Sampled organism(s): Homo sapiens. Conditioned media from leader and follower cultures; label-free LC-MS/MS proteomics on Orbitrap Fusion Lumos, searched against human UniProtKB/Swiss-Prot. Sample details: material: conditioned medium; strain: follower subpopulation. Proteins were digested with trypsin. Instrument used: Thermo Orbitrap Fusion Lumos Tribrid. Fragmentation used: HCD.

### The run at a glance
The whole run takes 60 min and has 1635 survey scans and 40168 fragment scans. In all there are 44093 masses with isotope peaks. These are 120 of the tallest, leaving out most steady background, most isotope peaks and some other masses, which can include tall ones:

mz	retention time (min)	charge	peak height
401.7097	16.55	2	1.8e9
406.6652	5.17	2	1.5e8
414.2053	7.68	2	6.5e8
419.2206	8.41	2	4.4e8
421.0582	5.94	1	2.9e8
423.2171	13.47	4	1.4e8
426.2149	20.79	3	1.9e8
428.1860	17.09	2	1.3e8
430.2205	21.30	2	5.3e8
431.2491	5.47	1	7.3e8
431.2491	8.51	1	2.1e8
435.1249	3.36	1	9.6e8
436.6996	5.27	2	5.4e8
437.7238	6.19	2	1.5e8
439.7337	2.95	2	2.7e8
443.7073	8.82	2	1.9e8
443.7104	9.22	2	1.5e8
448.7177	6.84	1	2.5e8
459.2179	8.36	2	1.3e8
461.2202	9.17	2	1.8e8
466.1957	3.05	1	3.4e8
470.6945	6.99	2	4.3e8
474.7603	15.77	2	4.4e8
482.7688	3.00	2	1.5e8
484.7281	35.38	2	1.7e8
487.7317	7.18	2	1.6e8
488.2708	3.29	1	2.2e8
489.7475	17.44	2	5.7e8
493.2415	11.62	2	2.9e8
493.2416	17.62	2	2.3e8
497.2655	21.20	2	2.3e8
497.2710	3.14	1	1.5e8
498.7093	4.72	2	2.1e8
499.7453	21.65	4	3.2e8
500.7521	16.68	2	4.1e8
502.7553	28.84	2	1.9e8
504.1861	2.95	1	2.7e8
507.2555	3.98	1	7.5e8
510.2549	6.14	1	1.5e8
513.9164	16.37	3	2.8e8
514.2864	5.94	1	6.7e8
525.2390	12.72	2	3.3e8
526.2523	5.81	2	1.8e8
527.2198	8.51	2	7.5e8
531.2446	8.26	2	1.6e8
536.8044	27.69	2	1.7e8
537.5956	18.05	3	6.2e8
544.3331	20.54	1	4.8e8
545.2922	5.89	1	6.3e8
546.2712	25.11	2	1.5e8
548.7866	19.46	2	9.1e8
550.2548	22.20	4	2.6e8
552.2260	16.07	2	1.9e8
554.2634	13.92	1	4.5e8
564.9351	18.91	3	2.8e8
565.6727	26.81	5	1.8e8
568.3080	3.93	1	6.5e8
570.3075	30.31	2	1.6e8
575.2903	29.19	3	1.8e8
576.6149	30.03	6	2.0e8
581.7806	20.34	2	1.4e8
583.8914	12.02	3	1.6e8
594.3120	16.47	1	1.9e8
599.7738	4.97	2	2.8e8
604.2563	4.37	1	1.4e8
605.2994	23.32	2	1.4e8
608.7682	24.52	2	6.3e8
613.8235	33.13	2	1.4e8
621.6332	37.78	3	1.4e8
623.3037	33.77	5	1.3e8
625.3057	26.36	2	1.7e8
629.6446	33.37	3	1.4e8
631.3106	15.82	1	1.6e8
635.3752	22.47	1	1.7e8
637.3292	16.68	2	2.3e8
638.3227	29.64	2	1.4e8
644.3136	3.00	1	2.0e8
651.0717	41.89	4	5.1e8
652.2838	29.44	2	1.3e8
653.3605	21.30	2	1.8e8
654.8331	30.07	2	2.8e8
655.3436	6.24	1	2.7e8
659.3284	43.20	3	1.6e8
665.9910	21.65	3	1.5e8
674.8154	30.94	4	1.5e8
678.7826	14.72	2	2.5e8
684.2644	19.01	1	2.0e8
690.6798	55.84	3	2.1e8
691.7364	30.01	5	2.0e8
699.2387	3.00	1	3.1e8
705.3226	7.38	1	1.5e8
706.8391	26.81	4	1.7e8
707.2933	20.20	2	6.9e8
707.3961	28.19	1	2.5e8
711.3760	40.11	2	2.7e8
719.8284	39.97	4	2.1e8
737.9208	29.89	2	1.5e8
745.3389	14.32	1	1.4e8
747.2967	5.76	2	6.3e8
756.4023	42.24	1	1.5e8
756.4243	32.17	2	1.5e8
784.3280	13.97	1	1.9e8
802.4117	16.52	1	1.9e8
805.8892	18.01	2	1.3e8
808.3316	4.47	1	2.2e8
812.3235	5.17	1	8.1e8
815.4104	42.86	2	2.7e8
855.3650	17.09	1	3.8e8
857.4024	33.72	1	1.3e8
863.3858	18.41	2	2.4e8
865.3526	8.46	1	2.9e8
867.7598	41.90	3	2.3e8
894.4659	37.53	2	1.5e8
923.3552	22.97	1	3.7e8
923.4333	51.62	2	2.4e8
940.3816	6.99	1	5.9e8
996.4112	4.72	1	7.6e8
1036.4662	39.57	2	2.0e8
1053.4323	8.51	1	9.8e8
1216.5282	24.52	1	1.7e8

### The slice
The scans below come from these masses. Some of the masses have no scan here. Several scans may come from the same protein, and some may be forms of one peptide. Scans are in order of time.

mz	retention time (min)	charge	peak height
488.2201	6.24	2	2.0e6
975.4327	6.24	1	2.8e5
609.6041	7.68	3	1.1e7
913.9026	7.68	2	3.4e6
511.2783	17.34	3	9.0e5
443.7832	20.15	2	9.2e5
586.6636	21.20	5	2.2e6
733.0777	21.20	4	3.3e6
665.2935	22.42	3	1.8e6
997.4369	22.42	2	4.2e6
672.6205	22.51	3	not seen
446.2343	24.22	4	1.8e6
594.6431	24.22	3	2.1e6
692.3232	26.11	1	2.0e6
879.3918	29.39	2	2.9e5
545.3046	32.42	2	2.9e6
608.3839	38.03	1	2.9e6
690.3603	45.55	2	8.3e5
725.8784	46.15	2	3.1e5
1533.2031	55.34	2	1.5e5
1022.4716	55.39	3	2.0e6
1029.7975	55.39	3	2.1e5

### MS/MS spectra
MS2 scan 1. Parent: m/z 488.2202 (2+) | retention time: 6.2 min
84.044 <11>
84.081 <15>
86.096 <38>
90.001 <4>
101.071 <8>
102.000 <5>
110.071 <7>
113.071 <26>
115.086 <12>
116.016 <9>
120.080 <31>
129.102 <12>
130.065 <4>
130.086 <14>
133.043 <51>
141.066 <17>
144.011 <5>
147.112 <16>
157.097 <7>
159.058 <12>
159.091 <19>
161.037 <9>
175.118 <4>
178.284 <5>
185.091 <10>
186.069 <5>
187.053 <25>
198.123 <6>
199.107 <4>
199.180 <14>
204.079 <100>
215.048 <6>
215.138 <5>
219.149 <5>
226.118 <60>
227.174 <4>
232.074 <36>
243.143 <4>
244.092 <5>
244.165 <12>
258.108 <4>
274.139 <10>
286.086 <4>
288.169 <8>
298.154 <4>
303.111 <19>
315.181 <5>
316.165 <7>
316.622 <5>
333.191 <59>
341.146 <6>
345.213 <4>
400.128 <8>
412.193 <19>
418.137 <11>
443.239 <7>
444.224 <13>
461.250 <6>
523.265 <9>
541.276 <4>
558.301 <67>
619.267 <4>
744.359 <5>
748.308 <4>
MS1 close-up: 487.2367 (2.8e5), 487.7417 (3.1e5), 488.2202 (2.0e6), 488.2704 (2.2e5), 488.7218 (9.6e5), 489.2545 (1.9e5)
Top candidate: C[Carbamidomethyl]AADPQWK [99%]
Protein: Urokinase-type plasminogen activator (PLAU, P00749)
What each peak is:
  84.04 imm Q-NH3
  84.08 imm K-NH3
  101.07 imm Q
  129.10 y1-H2O
  130.09 y1-NH3
  133.04 a1
  147.11 y1
  159.09 imm W
  198.12 int PQ-CO
  204.08 a2
  226.12 int PQ
  232.07 b2
  258.11 int AAD
  303.11 b3
  315.18 y2-H2O
  316.17 y2-NH3
  333.19 y2
  341.15 int DPQ
  400.13 b4-H2O
  412.19 int PQW
  418.14 b4
  443.24 y3-H2O
  444.22 y3-NH3
  461.25 y3
  541.28 y4-NH3
  558.30 y4
  744.36 y6

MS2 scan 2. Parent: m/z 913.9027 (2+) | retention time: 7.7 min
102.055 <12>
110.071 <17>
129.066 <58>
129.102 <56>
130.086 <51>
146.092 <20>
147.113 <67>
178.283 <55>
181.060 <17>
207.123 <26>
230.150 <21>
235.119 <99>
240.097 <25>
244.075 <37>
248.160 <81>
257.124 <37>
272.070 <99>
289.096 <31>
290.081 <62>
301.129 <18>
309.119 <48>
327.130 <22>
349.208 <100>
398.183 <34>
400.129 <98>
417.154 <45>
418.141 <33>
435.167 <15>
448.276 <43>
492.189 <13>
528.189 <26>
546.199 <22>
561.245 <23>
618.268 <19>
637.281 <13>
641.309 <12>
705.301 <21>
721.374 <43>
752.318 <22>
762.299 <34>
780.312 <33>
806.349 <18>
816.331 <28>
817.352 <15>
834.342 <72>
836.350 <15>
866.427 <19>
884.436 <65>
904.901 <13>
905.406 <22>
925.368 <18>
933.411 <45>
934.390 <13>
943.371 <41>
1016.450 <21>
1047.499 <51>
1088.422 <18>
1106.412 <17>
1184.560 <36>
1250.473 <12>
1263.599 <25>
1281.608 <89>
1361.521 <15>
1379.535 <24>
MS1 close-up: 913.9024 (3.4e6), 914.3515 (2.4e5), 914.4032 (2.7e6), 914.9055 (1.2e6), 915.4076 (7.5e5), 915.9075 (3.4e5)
Top candidate: EC[Carbamidomethyl]QQPHYYGSEVTTK [99%]
Protein: Urokinase-type plasminogen activator (PLAU, P00749)
What each peak is:
  102.06 a1
  110.07 imm H
  129.10 y1-H2O
  130.09 y1-NH3
  147.11 y1
  207.12 int PH-CO
  230.15 y2-H2O
  235.12 int PH
  248.16 y2
  257.12 int QQ
  272.07 b2-H2O
  289.10 int C[Carbamidomethyl]Q
  290.08 b2
  301.13 int HY
  349.21 y3
  398.18 int PHY
  400.13 b3-H2O
  417.15 int C[Carbamidomethyl]QQ
  418.14 b3
  448.28 y4
  528.19 b4-H2O
  546.20 b4
  561.25 int PHYY
  618.27 int PHYYG
  641.31 y11++
  705.30 int PHYYGS
  721.37 y7
  752.32 a6
  762.30 b6-H2O
  780.31 b6
  866.43 y8-H2O
  884.44 y8
  904.90 precursor-H2O++
  905.41 precursor-H2O++ 13C
  925.37 b7-H2O
  943.37 b7
  1047.50 y9
  1088.42 b8-H2O
  1184.56 y10
  1263.60 y11-H2O
  1281.61 y11
  1361.52 b11-H2O
  1379.54 b11

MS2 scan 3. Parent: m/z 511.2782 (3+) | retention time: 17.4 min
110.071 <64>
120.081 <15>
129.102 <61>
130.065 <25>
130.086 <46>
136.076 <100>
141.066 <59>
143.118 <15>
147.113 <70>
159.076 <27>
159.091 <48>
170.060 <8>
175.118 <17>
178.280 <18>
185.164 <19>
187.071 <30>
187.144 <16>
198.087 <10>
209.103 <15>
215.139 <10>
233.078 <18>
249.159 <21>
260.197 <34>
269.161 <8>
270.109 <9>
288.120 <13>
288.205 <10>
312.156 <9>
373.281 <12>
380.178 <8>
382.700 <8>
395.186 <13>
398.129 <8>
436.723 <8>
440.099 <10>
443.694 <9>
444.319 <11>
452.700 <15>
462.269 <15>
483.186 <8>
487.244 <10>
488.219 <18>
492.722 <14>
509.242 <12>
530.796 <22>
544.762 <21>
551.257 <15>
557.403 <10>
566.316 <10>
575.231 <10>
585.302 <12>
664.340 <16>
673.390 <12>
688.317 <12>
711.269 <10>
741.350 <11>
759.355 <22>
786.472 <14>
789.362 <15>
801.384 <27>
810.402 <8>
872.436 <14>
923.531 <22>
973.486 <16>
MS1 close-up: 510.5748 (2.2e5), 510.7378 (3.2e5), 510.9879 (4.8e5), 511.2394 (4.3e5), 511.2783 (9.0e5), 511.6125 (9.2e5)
Top candidate: ADTLAHHNDIALLK [99%]
Protein: Urokinase-type plasminogen activator (PLAU, P00749)
What each peak is:
  110.07 imm H
  129.10 y1-H2O
  130.09 y1-NH3
  147.11 y1
  159.08 a2
  187.07 b2
  187.14 y3++
  260.20 y2
  270.11 b3-H2O
  288.12 b3
  373.28 y3
  444.32 y4
  462.27 y8++
  488.22 b9++
  530.80 y9++
  544.76 b10++
  557.40 y5
  566.32 y10++
  673.39 y12++
  786.47 y7
  923.53 y8

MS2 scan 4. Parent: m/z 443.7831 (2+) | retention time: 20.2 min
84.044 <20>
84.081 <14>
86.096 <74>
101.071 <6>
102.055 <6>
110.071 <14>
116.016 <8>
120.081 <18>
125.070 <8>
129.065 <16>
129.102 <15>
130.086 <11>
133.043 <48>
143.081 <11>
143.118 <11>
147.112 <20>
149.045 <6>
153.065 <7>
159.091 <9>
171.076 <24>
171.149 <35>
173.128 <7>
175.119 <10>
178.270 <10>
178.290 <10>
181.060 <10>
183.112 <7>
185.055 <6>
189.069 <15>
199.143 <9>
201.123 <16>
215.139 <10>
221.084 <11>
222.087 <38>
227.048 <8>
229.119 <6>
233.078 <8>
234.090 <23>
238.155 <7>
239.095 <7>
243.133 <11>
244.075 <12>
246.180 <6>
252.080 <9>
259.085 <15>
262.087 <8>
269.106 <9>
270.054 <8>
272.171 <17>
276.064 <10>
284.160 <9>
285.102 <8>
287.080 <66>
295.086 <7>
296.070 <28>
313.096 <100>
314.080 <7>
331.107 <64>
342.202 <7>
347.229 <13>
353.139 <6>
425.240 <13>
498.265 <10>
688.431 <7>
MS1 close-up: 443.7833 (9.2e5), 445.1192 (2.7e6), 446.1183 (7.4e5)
Top candidate: VVELVTVK [35%]
Protein: Renin receptor (ATP6AP2, O75787), if the peptide is right
What each peak is:
  84.04 imm E-H2O
  84.08 imm K-NH3
  86.10 imm L/I
  102.06 imm E
  129.10 y1-H2O
  130.09 y1-NH3
  147.11 y1
  171.15 a2
  199.14 b2
  215.14 y4-NH3++
  246.18 y2
  347.23 y3

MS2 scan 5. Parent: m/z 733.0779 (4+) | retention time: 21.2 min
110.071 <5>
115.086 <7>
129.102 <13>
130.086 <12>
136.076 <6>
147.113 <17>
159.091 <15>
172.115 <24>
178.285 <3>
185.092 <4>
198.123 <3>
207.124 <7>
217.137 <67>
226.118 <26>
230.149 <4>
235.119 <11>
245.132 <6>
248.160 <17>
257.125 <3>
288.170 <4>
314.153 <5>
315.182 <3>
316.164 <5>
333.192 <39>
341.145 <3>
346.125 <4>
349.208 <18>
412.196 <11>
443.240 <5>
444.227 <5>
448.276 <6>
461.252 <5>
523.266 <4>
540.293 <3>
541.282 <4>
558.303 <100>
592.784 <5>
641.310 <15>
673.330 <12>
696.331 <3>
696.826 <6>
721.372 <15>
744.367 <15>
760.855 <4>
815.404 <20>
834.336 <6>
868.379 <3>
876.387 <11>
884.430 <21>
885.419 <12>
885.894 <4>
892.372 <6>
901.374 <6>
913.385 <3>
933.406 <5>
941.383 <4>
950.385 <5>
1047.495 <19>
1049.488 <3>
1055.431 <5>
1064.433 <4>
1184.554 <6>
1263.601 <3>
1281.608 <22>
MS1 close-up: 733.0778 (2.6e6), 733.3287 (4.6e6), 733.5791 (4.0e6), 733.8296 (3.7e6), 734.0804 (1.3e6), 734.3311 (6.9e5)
Relative to scan 1, the neutral mass is about 1953.86 Da heavier. Recurring here: that scan's y1, y2, y3, y4 and y6.
Top candidate: ECQQPHYYGSEVTTKM[Oxidation]LCAADPQWK [90%]
Protein: Urokinase-type plasminogen activator (PLAU, P00749)
What each peak is:
  110.07 imm H
  129.10 y1-H2O
  130.09 y1-NH3
  136.08 imm Y
  147.11 y1
  159.09 imm W
  315.18 y2-H2O
  316.16 y2-NH3
  333.19 y2
  341.15 int DPQ
  412.20 int PQW
  443.24 y3-H2O
  444.23 y3-NH3
  461.25 y3
  540.29 y4-H2O
  541.28 y4-NH3
  558.30 y4
  673.33 y5
  744.37 y6
  815.40 y7
  876.39 b15++

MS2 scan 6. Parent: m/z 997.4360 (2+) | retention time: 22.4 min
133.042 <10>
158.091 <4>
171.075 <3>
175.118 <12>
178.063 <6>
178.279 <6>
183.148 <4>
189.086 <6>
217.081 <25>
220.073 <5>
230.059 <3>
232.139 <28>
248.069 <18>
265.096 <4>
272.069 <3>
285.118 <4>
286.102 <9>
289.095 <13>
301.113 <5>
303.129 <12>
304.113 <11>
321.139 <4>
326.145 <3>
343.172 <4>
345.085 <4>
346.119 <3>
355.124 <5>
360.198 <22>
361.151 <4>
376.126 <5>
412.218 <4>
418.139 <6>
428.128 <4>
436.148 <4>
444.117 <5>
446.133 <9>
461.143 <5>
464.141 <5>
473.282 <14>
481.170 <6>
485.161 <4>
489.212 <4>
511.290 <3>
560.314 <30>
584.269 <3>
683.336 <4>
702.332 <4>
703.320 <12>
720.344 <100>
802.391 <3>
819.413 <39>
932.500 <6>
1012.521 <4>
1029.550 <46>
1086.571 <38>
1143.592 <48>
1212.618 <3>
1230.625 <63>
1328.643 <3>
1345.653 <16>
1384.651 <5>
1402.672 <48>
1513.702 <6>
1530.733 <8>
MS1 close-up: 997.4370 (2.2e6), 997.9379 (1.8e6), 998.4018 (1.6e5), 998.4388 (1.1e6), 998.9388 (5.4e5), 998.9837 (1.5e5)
Top candidate: TDSC[Carbamidomethyl]QGDSGGPLVC[Carbamidomethyl]SLQGR [99%]
Protein: Urokinase-type plasminogen activator (PLAU, P00749)
What each peak is:
  133.04 imm C(cam)
  158.09 y1-NH3
  175.12 y1
  189.09 a2
  217.08 b2
  220.07 int SC[Carbamidomethyl]-CO
  230.06 int SC[Carbamidomethyl]-H2O
  232.14 y2
  248.07 int SC[Carbamidomethyl]
  286.10 b3-H2O
  289.10 int C[Carbamidomethyl]Q
  301.11 int QGD
  304.11 b3
  343.17 y3-NH3
  346.12 int C[Carbamidomethyl]QG
  360.20 y3
  361.15 int C[Carbamidomethyl]SL
  376.13 int SC[Carbamidomethyl]Q
  436.15 a4
  446.13 b4-H2O
  461.14 int C[Carbamidomethyl]QGD
  464.14 b4
  473.28 y4
  489.21 int C[Carbamidomethyl]SLQ
  560.31 y5
  702.33 y6-H2O
  703.32 y6-NH3
  720.34 y6
  802.39 y7-NH3
  819.41 y7
  932.50 y8
  1012.52 y9-NH3
  1029.55 y9
  1086.57 y10
  1143.59 y11
  1212.62 y12-H2O
  1230.63 y12
  1345.65 y13
  1384.65 y14-H2O
  1402.67 y14
  1513.70 y15-NH3
  1530.73 y15

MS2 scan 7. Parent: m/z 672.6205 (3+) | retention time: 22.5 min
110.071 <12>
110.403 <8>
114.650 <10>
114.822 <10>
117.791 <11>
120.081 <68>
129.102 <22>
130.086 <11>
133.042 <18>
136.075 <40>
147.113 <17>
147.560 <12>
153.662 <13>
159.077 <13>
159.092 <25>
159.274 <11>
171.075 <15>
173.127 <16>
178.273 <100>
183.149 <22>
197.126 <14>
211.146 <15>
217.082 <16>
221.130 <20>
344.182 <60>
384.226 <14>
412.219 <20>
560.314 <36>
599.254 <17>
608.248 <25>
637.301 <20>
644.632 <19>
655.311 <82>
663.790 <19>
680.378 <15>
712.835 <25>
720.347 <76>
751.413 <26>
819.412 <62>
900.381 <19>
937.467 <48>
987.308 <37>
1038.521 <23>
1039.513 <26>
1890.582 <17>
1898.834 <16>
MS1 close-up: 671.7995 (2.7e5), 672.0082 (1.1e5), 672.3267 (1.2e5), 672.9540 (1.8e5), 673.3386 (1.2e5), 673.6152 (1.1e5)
Top candidate: TDSC[Carbamidomethyl]QGDSGGPLVC[Carbamidomethyl]SLQGR + a sodium ion in place of a proton (+21.982 Da) (site open) [40%]
Protein: Urokinase-type plasminogen activator (PLAU, P00749), if the peptide is right
What each peak is:
  133.04 imm C(cam)
  217.08 b2
  560.31 y5
  712.84 y14++
  720.35 y6
  819.41 y7
  900.38 y17++
  987.31 b10

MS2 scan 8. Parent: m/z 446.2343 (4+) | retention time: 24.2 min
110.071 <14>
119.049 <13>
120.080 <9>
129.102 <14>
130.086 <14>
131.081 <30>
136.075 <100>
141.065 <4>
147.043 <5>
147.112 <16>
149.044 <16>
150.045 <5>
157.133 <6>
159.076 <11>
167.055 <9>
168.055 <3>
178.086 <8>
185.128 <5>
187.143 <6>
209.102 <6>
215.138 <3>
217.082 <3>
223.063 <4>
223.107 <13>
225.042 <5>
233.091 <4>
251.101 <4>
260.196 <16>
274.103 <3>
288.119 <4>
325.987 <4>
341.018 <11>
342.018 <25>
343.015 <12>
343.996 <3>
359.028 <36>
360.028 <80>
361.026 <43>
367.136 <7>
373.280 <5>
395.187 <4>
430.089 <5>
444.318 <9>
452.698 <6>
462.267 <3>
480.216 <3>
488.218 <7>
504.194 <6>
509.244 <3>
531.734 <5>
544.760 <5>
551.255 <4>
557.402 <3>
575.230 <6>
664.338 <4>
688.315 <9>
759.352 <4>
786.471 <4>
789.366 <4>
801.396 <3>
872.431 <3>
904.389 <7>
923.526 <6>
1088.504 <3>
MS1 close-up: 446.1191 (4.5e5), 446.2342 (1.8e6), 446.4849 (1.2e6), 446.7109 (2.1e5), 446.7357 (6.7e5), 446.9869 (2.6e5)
Relative to scan 3, this peptide measures about 250.10 Da heavier. The peaks in common include scan 3's y2, y3, y3++, y4, y5, y7, y8 and y8++.
Top candidate: YSADTLAHHNDIALLK [99%]
Protein: Urokinase-type plasminogen activator (PLAU, P00749)
What each peak is:
  110.07 imm H
  129.10 y1-H2O
  130.09 y1-NH3
  136.08 imm Y
  147.11 y1
  187.14 y3++
  223.11 a2
  233.09 b2-H2O
  251.10 b2
  260.20 y2
  274.10 int SAD
  288.12 int ADT
  367.14 int HND
  373.28 y3
  444.32 y4
  462.27 y8++
  480.22 int HNDI
  504.19 int HHND
  557.40 y5
  786.47 y7
  923.53 y8

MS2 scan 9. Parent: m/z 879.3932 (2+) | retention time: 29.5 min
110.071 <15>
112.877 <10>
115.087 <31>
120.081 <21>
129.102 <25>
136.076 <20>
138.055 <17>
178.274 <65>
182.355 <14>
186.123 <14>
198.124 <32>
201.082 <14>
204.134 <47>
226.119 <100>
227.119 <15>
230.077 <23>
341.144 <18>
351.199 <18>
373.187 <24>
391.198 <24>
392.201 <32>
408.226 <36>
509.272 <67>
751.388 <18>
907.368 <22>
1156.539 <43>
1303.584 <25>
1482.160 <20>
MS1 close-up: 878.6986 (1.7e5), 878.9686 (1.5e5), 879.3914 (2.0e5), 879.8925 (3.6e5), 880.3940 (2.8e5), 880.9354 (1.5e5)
Top candidate: NDPQFGTSC[Carbamidomethyl]EITGFGK [99%]
Protein: Urokinase-type plasminogen activator (PLAU, P00749)
What each peak is:
  120.08 imm F
  129.10 y1-H2O
  186.12 y2-H2O
  204.13 y2
  230.08 b2
  341.14 int DPQ
  351.20 y3
  373.19 int PQF
  391.20 y4-NH3
  408.23 y4
  509.27 y5
  751.39 y7
  1156.54 y11
  1303.58 y12

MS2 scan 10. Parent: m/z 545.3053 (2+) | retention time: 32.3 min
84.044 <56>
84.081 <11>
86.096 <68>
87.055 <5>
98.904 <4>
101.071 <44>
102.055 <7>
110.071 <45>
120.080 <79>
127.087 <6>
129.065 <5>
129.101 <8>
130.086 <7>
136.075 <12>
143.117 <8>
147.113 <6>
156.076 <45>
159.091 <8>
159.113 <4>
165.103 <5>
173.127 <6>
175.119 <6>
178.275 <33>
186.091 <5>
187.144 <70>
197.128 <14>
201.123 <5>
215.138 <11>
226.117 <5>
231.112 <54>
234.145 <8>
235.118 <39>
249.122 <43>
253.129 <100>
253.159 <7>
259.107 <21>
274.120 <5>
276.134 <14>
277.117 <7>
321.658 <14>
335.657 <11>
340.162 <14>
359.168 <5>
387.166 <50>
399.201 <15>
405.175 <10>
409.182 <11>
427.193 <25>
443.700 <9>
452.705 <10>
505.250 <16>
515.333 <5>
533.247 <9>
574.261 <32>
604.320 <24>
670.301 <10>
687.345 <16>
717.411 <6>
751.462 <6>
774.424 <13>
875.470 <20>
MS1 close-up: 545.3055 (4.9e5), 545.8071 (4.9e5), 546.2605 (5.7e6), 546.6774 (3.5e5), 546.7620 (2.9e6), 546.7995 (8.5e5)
Top candidate: TLTGIVSWGR [95%]
Protein: Urokinase-type plasminogen activator (PLAU, P00749)
What each peak is:
  86.10 imm L/I
  159.09 imm W
  175.12 y1
  187.14 a2
  197.13 b2-H2O
  215.14 b2
  505.25 y4
  604.32 y5
  717.41 y6
  774.42 y7
  875.47 y8

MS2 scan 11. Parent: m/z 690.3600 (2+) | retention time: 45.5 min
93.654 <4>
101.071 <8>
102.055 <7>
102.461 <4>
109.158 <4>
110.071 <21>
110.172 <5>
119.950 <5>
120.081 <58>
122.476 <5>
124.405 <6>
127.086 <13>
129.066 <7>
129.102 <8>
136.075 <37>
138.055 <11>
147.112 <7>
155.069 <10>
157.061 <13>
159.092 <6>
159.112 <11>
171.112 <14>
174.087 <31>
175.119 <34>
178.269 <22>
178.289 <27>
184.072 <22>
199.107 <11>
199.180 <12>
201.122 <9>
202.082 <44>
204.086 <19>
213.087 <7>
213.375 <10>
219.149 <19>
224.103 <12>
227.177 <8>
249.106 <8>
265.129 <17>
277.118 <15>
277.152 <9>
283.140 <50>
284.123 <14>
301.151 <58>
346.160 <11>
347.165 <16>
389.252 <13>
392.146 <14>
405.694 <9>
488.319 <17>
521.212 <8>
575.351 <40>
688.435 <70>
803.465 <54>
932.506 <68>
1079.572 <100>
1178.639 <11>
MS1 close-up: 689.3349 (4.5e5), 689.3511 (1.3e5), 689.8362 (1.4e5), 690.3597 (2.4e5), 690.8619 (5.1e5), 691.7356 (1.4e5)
Top candidate: NSVFEDLSVTLR [99%]
Protein: Renin receptor (ATP6AP2, O75787)
What each peak is:
  102.06 imm E
  120.08 imm F
  174.09 a2
  175.12 y1
  184.07 b2-H2O
  201.12 int LS
  202.08 b2
  277.12 int FE
  283.14 b3-H2O
  284.12 b3-NH3
  301.15 b3
  389.25 y3
  392.15 int FED
  488.32 y4
  575.35 y5
  688.44 y6
  803.47 y7
  932.51 y8
  1079.57 y9
  1178.64 y10

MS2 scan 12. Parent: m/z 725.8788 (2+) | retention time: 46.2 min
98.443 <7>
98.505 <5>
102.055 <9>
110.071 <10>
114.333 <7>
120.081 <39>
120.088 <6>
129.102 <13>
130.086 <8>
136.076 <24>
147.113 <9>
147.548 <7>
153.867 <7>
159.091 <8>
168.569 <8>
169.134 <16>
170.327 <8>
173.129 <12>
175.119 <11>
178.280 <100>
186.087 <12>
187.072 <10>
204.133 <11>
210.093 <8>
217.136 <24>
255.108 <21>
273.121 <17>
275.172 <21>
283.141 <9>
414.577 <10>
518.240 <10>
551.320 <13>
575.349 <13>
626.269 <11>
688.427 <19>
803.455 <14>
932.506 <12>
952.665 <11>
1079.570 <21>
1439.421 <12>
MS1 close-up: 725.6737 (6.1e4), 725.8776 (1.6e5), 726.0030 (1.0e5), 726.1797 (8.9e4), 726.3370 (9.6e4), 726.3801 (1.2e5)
Relative to scan 11, this peptide measures about 71.04 Da heavier. Shared peaks include that scan's y1, y5, y6, y7, y8 and y9. Moved by the same mass: that scan's b2 to 273.12 (b3 here).
Top candidate: ANSVFEDLSVTLR [99%]
Protein: Renin receptor (ATP6AP2, O75787)
What each peak is:
  102.06 imm E
  120.08 imm F
  175.12 y1
  186.09 b2
  255.11 b3-H2O
  273.12 b3
  575.35 y5
  688.43 y6
  803.46 y7
  932.51 y8
  1079.57 y9

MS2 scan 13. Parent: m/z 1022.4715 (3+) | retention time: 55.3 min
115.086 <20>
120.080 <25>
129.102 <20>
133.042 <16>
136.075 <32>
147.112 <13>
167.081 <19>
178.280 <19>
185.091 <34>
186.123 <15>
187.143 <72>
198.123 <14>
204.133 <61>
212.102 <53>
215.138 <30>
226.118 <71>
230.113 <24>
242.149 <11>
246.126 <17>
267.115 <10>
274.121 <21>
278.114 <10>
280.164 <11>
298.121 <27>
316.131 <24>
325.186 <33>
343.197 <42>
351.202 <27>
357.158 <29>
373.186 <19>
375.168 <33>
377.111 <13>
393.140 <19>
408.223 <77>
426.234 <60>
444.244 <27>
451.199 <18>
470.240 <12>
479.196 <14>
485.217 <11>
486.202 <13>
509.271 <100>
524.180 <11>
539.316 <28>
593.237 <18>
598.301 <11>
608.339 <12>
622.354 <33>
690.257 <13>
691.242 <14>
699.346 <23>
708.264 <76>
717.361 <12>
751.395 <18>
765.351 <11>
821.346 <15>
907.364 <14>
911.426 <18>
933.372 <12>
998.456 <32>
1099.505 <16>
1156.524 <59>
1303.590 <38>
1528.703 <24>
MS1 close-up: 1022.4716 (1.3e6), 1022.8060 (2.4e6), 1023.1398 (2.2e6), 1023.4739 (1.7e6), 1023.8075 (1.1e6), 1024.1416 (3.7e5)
Compared with scan 9, the neutral mass is about 1307.62 Da heavier. Shared peaks include that scan's y2, y3, y4, y5, y7, y11 and y12.
Top candidate: TIQTIC[Carbamidomethyl]LPSMYNDPQFGTSC[Carbamidomethyl]EITGFGK [99%]
Protein: Urokinase-type plasminogen activator (PLAU, P00749)
What each peak is:
  120.08 imm F
  129.10 y1-H2O
  133.04 imm C(cam)
  136.08 imm Y
  147.11 y1
  167.08 int PS-H2O
  185.09 int PS
  186.12 y2-H2O
  187.14 a2
  198.12 int PQ-CO
  204.13 y2
  212.10 int QT-H2O
  215.14 b2
  226.12 int PQ
  230.11 int QT
  242.15 int IQ
  246.13 int IC[Carbamidomethyl]-CO
  274.12 int IC[Carbamidomethyl]
  278.11 int YN
  298.12 int PSM-H2O
  316.13 int PSM
  325.19 b3-H2O
  343.20 b3
  351.20 y3
  357.16 int TIC[Carbamidomethyl]-H2O
  373.19 int PQF
  375.17 int TIC[Carbamidomethyl]
  377.11 int SC[Carbamidomethyl]E
  393.14 int YND
  408.22 y4
  426.23 b4-H2O
  444.24 b4
  479.20 int PSMY
  509.27 y5
  524.18 int MYND
  539.32 b5-H2O
  593.24 int PSMYN
  622.35 y6
  699.35 b6-H2O
  708.26 int PSMYND
  717.36 b6
  751.40 y7
  911.43 y8
  998.46 y9
  1099.51 y10
  1156.52 y11
  1303.59 y12
  1528.70 y14

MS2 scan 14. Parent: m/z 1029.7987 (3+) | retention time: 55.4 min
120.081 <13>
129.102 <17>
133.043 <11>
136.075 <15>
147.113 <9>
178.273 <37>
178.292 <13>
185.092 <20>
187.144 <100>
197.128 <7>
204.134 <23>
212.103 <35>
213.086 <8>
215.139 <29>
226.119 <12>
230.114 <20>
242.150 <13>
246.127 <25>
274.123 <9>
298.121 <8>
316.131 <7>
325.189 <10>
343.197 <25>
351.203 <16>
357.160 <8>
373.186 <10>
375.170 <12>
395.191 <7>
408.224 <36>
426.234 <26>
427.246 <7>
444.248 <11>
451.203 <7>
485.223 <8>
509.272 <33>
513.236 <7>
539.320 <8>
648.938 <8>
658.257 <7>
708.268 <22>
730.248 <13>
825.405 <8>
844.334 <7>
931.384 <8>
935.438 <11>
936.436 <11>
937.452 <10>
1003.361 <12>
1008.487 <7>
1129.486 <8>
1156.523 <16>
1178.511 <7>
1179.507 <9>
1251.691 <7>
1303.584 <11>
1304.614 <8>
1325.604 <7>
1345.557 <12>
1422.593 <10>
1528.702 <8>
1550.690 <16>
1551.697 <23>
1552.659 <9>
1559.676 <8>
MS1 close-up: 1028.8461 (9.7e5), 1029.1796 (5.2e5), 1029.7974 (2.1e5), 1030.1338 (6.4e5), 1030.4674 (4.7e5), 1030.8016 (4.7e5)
Top candidate: no reliable match

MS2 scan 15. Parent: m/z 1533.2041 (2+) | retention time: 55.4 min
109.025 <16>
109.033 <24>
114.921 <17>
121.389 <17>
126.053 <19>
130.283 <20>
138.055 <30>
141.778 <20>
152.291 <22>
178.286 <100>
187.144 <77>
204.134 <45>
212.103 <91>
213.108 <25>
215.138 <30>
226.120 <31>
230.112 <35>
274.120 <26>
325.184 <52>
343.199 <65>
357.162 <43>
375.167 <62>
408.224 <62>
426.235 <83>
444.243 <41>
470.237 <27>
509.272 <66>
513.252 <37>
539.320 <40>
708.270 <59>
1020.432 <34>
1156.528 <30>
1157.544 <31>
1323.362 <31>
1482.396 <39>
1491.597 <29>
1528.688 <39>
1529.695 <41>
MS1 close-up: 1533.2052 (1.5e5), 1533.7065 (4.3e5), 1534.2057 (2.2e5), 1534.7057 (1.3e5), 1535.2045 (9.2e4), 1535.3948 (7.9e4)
The same neutral mass as scan 13, in a different charge state and at about the same time. Recurring here: that scan's b2, b3, b4, y2, y4, y5, y11 and y14.
Top candidate: TIQTIC[Carbamidomethyl]LPSMYNDPQFGTSC[Carbamidomethyl]EITGFGK [90%]
Protein: Urokinase-type plasminogen activator (PLAU, P00749)
What each peak is:
  187.14 a2
  204.13 y2
  212.10 int QT-H2O
  213.11 int QT-H2O 13C
  215.14 b2
  226.12 int PQ
  230.11 int QT
  274.12 int IC[Carbamidomethyl]
  325.18 b3-H2O
  343.20 b3
  375.17 int TIC[Carbamidomethyl]
  408.22 y4
  426.24 b4-H2O
  444.24 b4
  509.27 y5
  539.32 b5-H2O
  1156.53 y11
  1528.69 y14
  1529.70 y14 13C

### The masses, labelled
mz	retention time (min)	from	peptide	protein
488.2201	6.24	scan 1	C[Carbamidomethyl]AADPQWK	PLAU
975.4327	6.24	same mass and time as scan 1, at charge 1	C[Carbamidomethyl]AADPQWK	PLAU
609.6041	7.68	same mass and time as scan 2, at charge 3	EC[Carbamidomethyl]QQPHYYGSEVTTK	PLAU
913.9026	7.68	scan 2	EC[Carbamidomethyl]QQPHYYGSEVTTK	PLAU
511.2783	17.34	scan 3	ADTLAHHNDIALLK	PLAU
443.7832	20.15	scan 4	VVELVTVK (only a guess)	ATP6AP2, if the peptide is right
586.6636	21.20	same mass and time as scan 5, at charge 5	ECQQPHYYGSEVTTKM[Oxidation]LCAADPQWK	PLAU
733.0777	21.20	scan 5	ECQQPHYYGSEVTTKM[Oxidation]LCAADPQWK	PLAU
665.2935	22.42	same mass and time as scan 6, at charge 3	TDSC[Carbamidomethyl]QGDSGGPLVC[Carbamidomethyl]SLQGR	PLAU
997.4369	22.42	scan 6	TDSC[Carbamidomethyl]QGDSGGPLVC[Carbamidomethyl]SLQGR	PLAU
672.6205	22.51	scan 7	TDSC[Carbamidomethyl]QGDSGGPLVC[Carbamidomethyl]SLQGR, carrying a sodium ion in place of a proton (+21.982 Da) at an undetermined site (only a guess)	PLAU, if the peptide is right
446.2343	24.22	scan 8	YSADTLAHHNDIALLK	PLAU
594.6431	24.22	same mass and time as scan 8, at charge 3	YSADTLAHHNDIALLK	PLAU
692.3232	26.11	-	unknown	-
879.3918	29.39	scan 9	NDPQFGTSC[Carbamidomethyl]EITGFGK	PLAU
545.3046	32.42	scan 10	TLTGIVSWGR	PLAU
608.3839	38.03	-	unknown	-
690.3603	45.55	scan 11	NSVFEDLSVTLR	ATP6AP2
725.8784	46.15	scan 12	ANSVFEDLSVTLR	ATP6AP2
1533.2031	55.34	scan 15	TIQTIC[Carbamidomethyl]LPSMYNDPQFGTSC[Carbamidomethyl]EITGFGK	PLAU
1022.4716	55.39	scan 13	TIQTIC[Carbamidomethyl]LPSMYNDPQFGTSC[Carbamidomethyl]EITGFGK	PLAU
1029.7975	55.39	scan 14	unknown	-

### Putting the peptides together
- Scans 1, 2, 3, 5, 6, 8, 9, 10, 13 and 15: 9 peptides of Urokinase-type plasminogen activator (PLAU, P00749). These scans cover residues 265-280, 294-320, 344-387 and 389-398 of its 431 residues. Scan 7 may belong here too.
- Scans 11 and 12: 2 peptides of Renin receptor (ATP6AP2, O75787). These scans cover residues 140-152 of its 350 residues. Scan 4 may belong here too.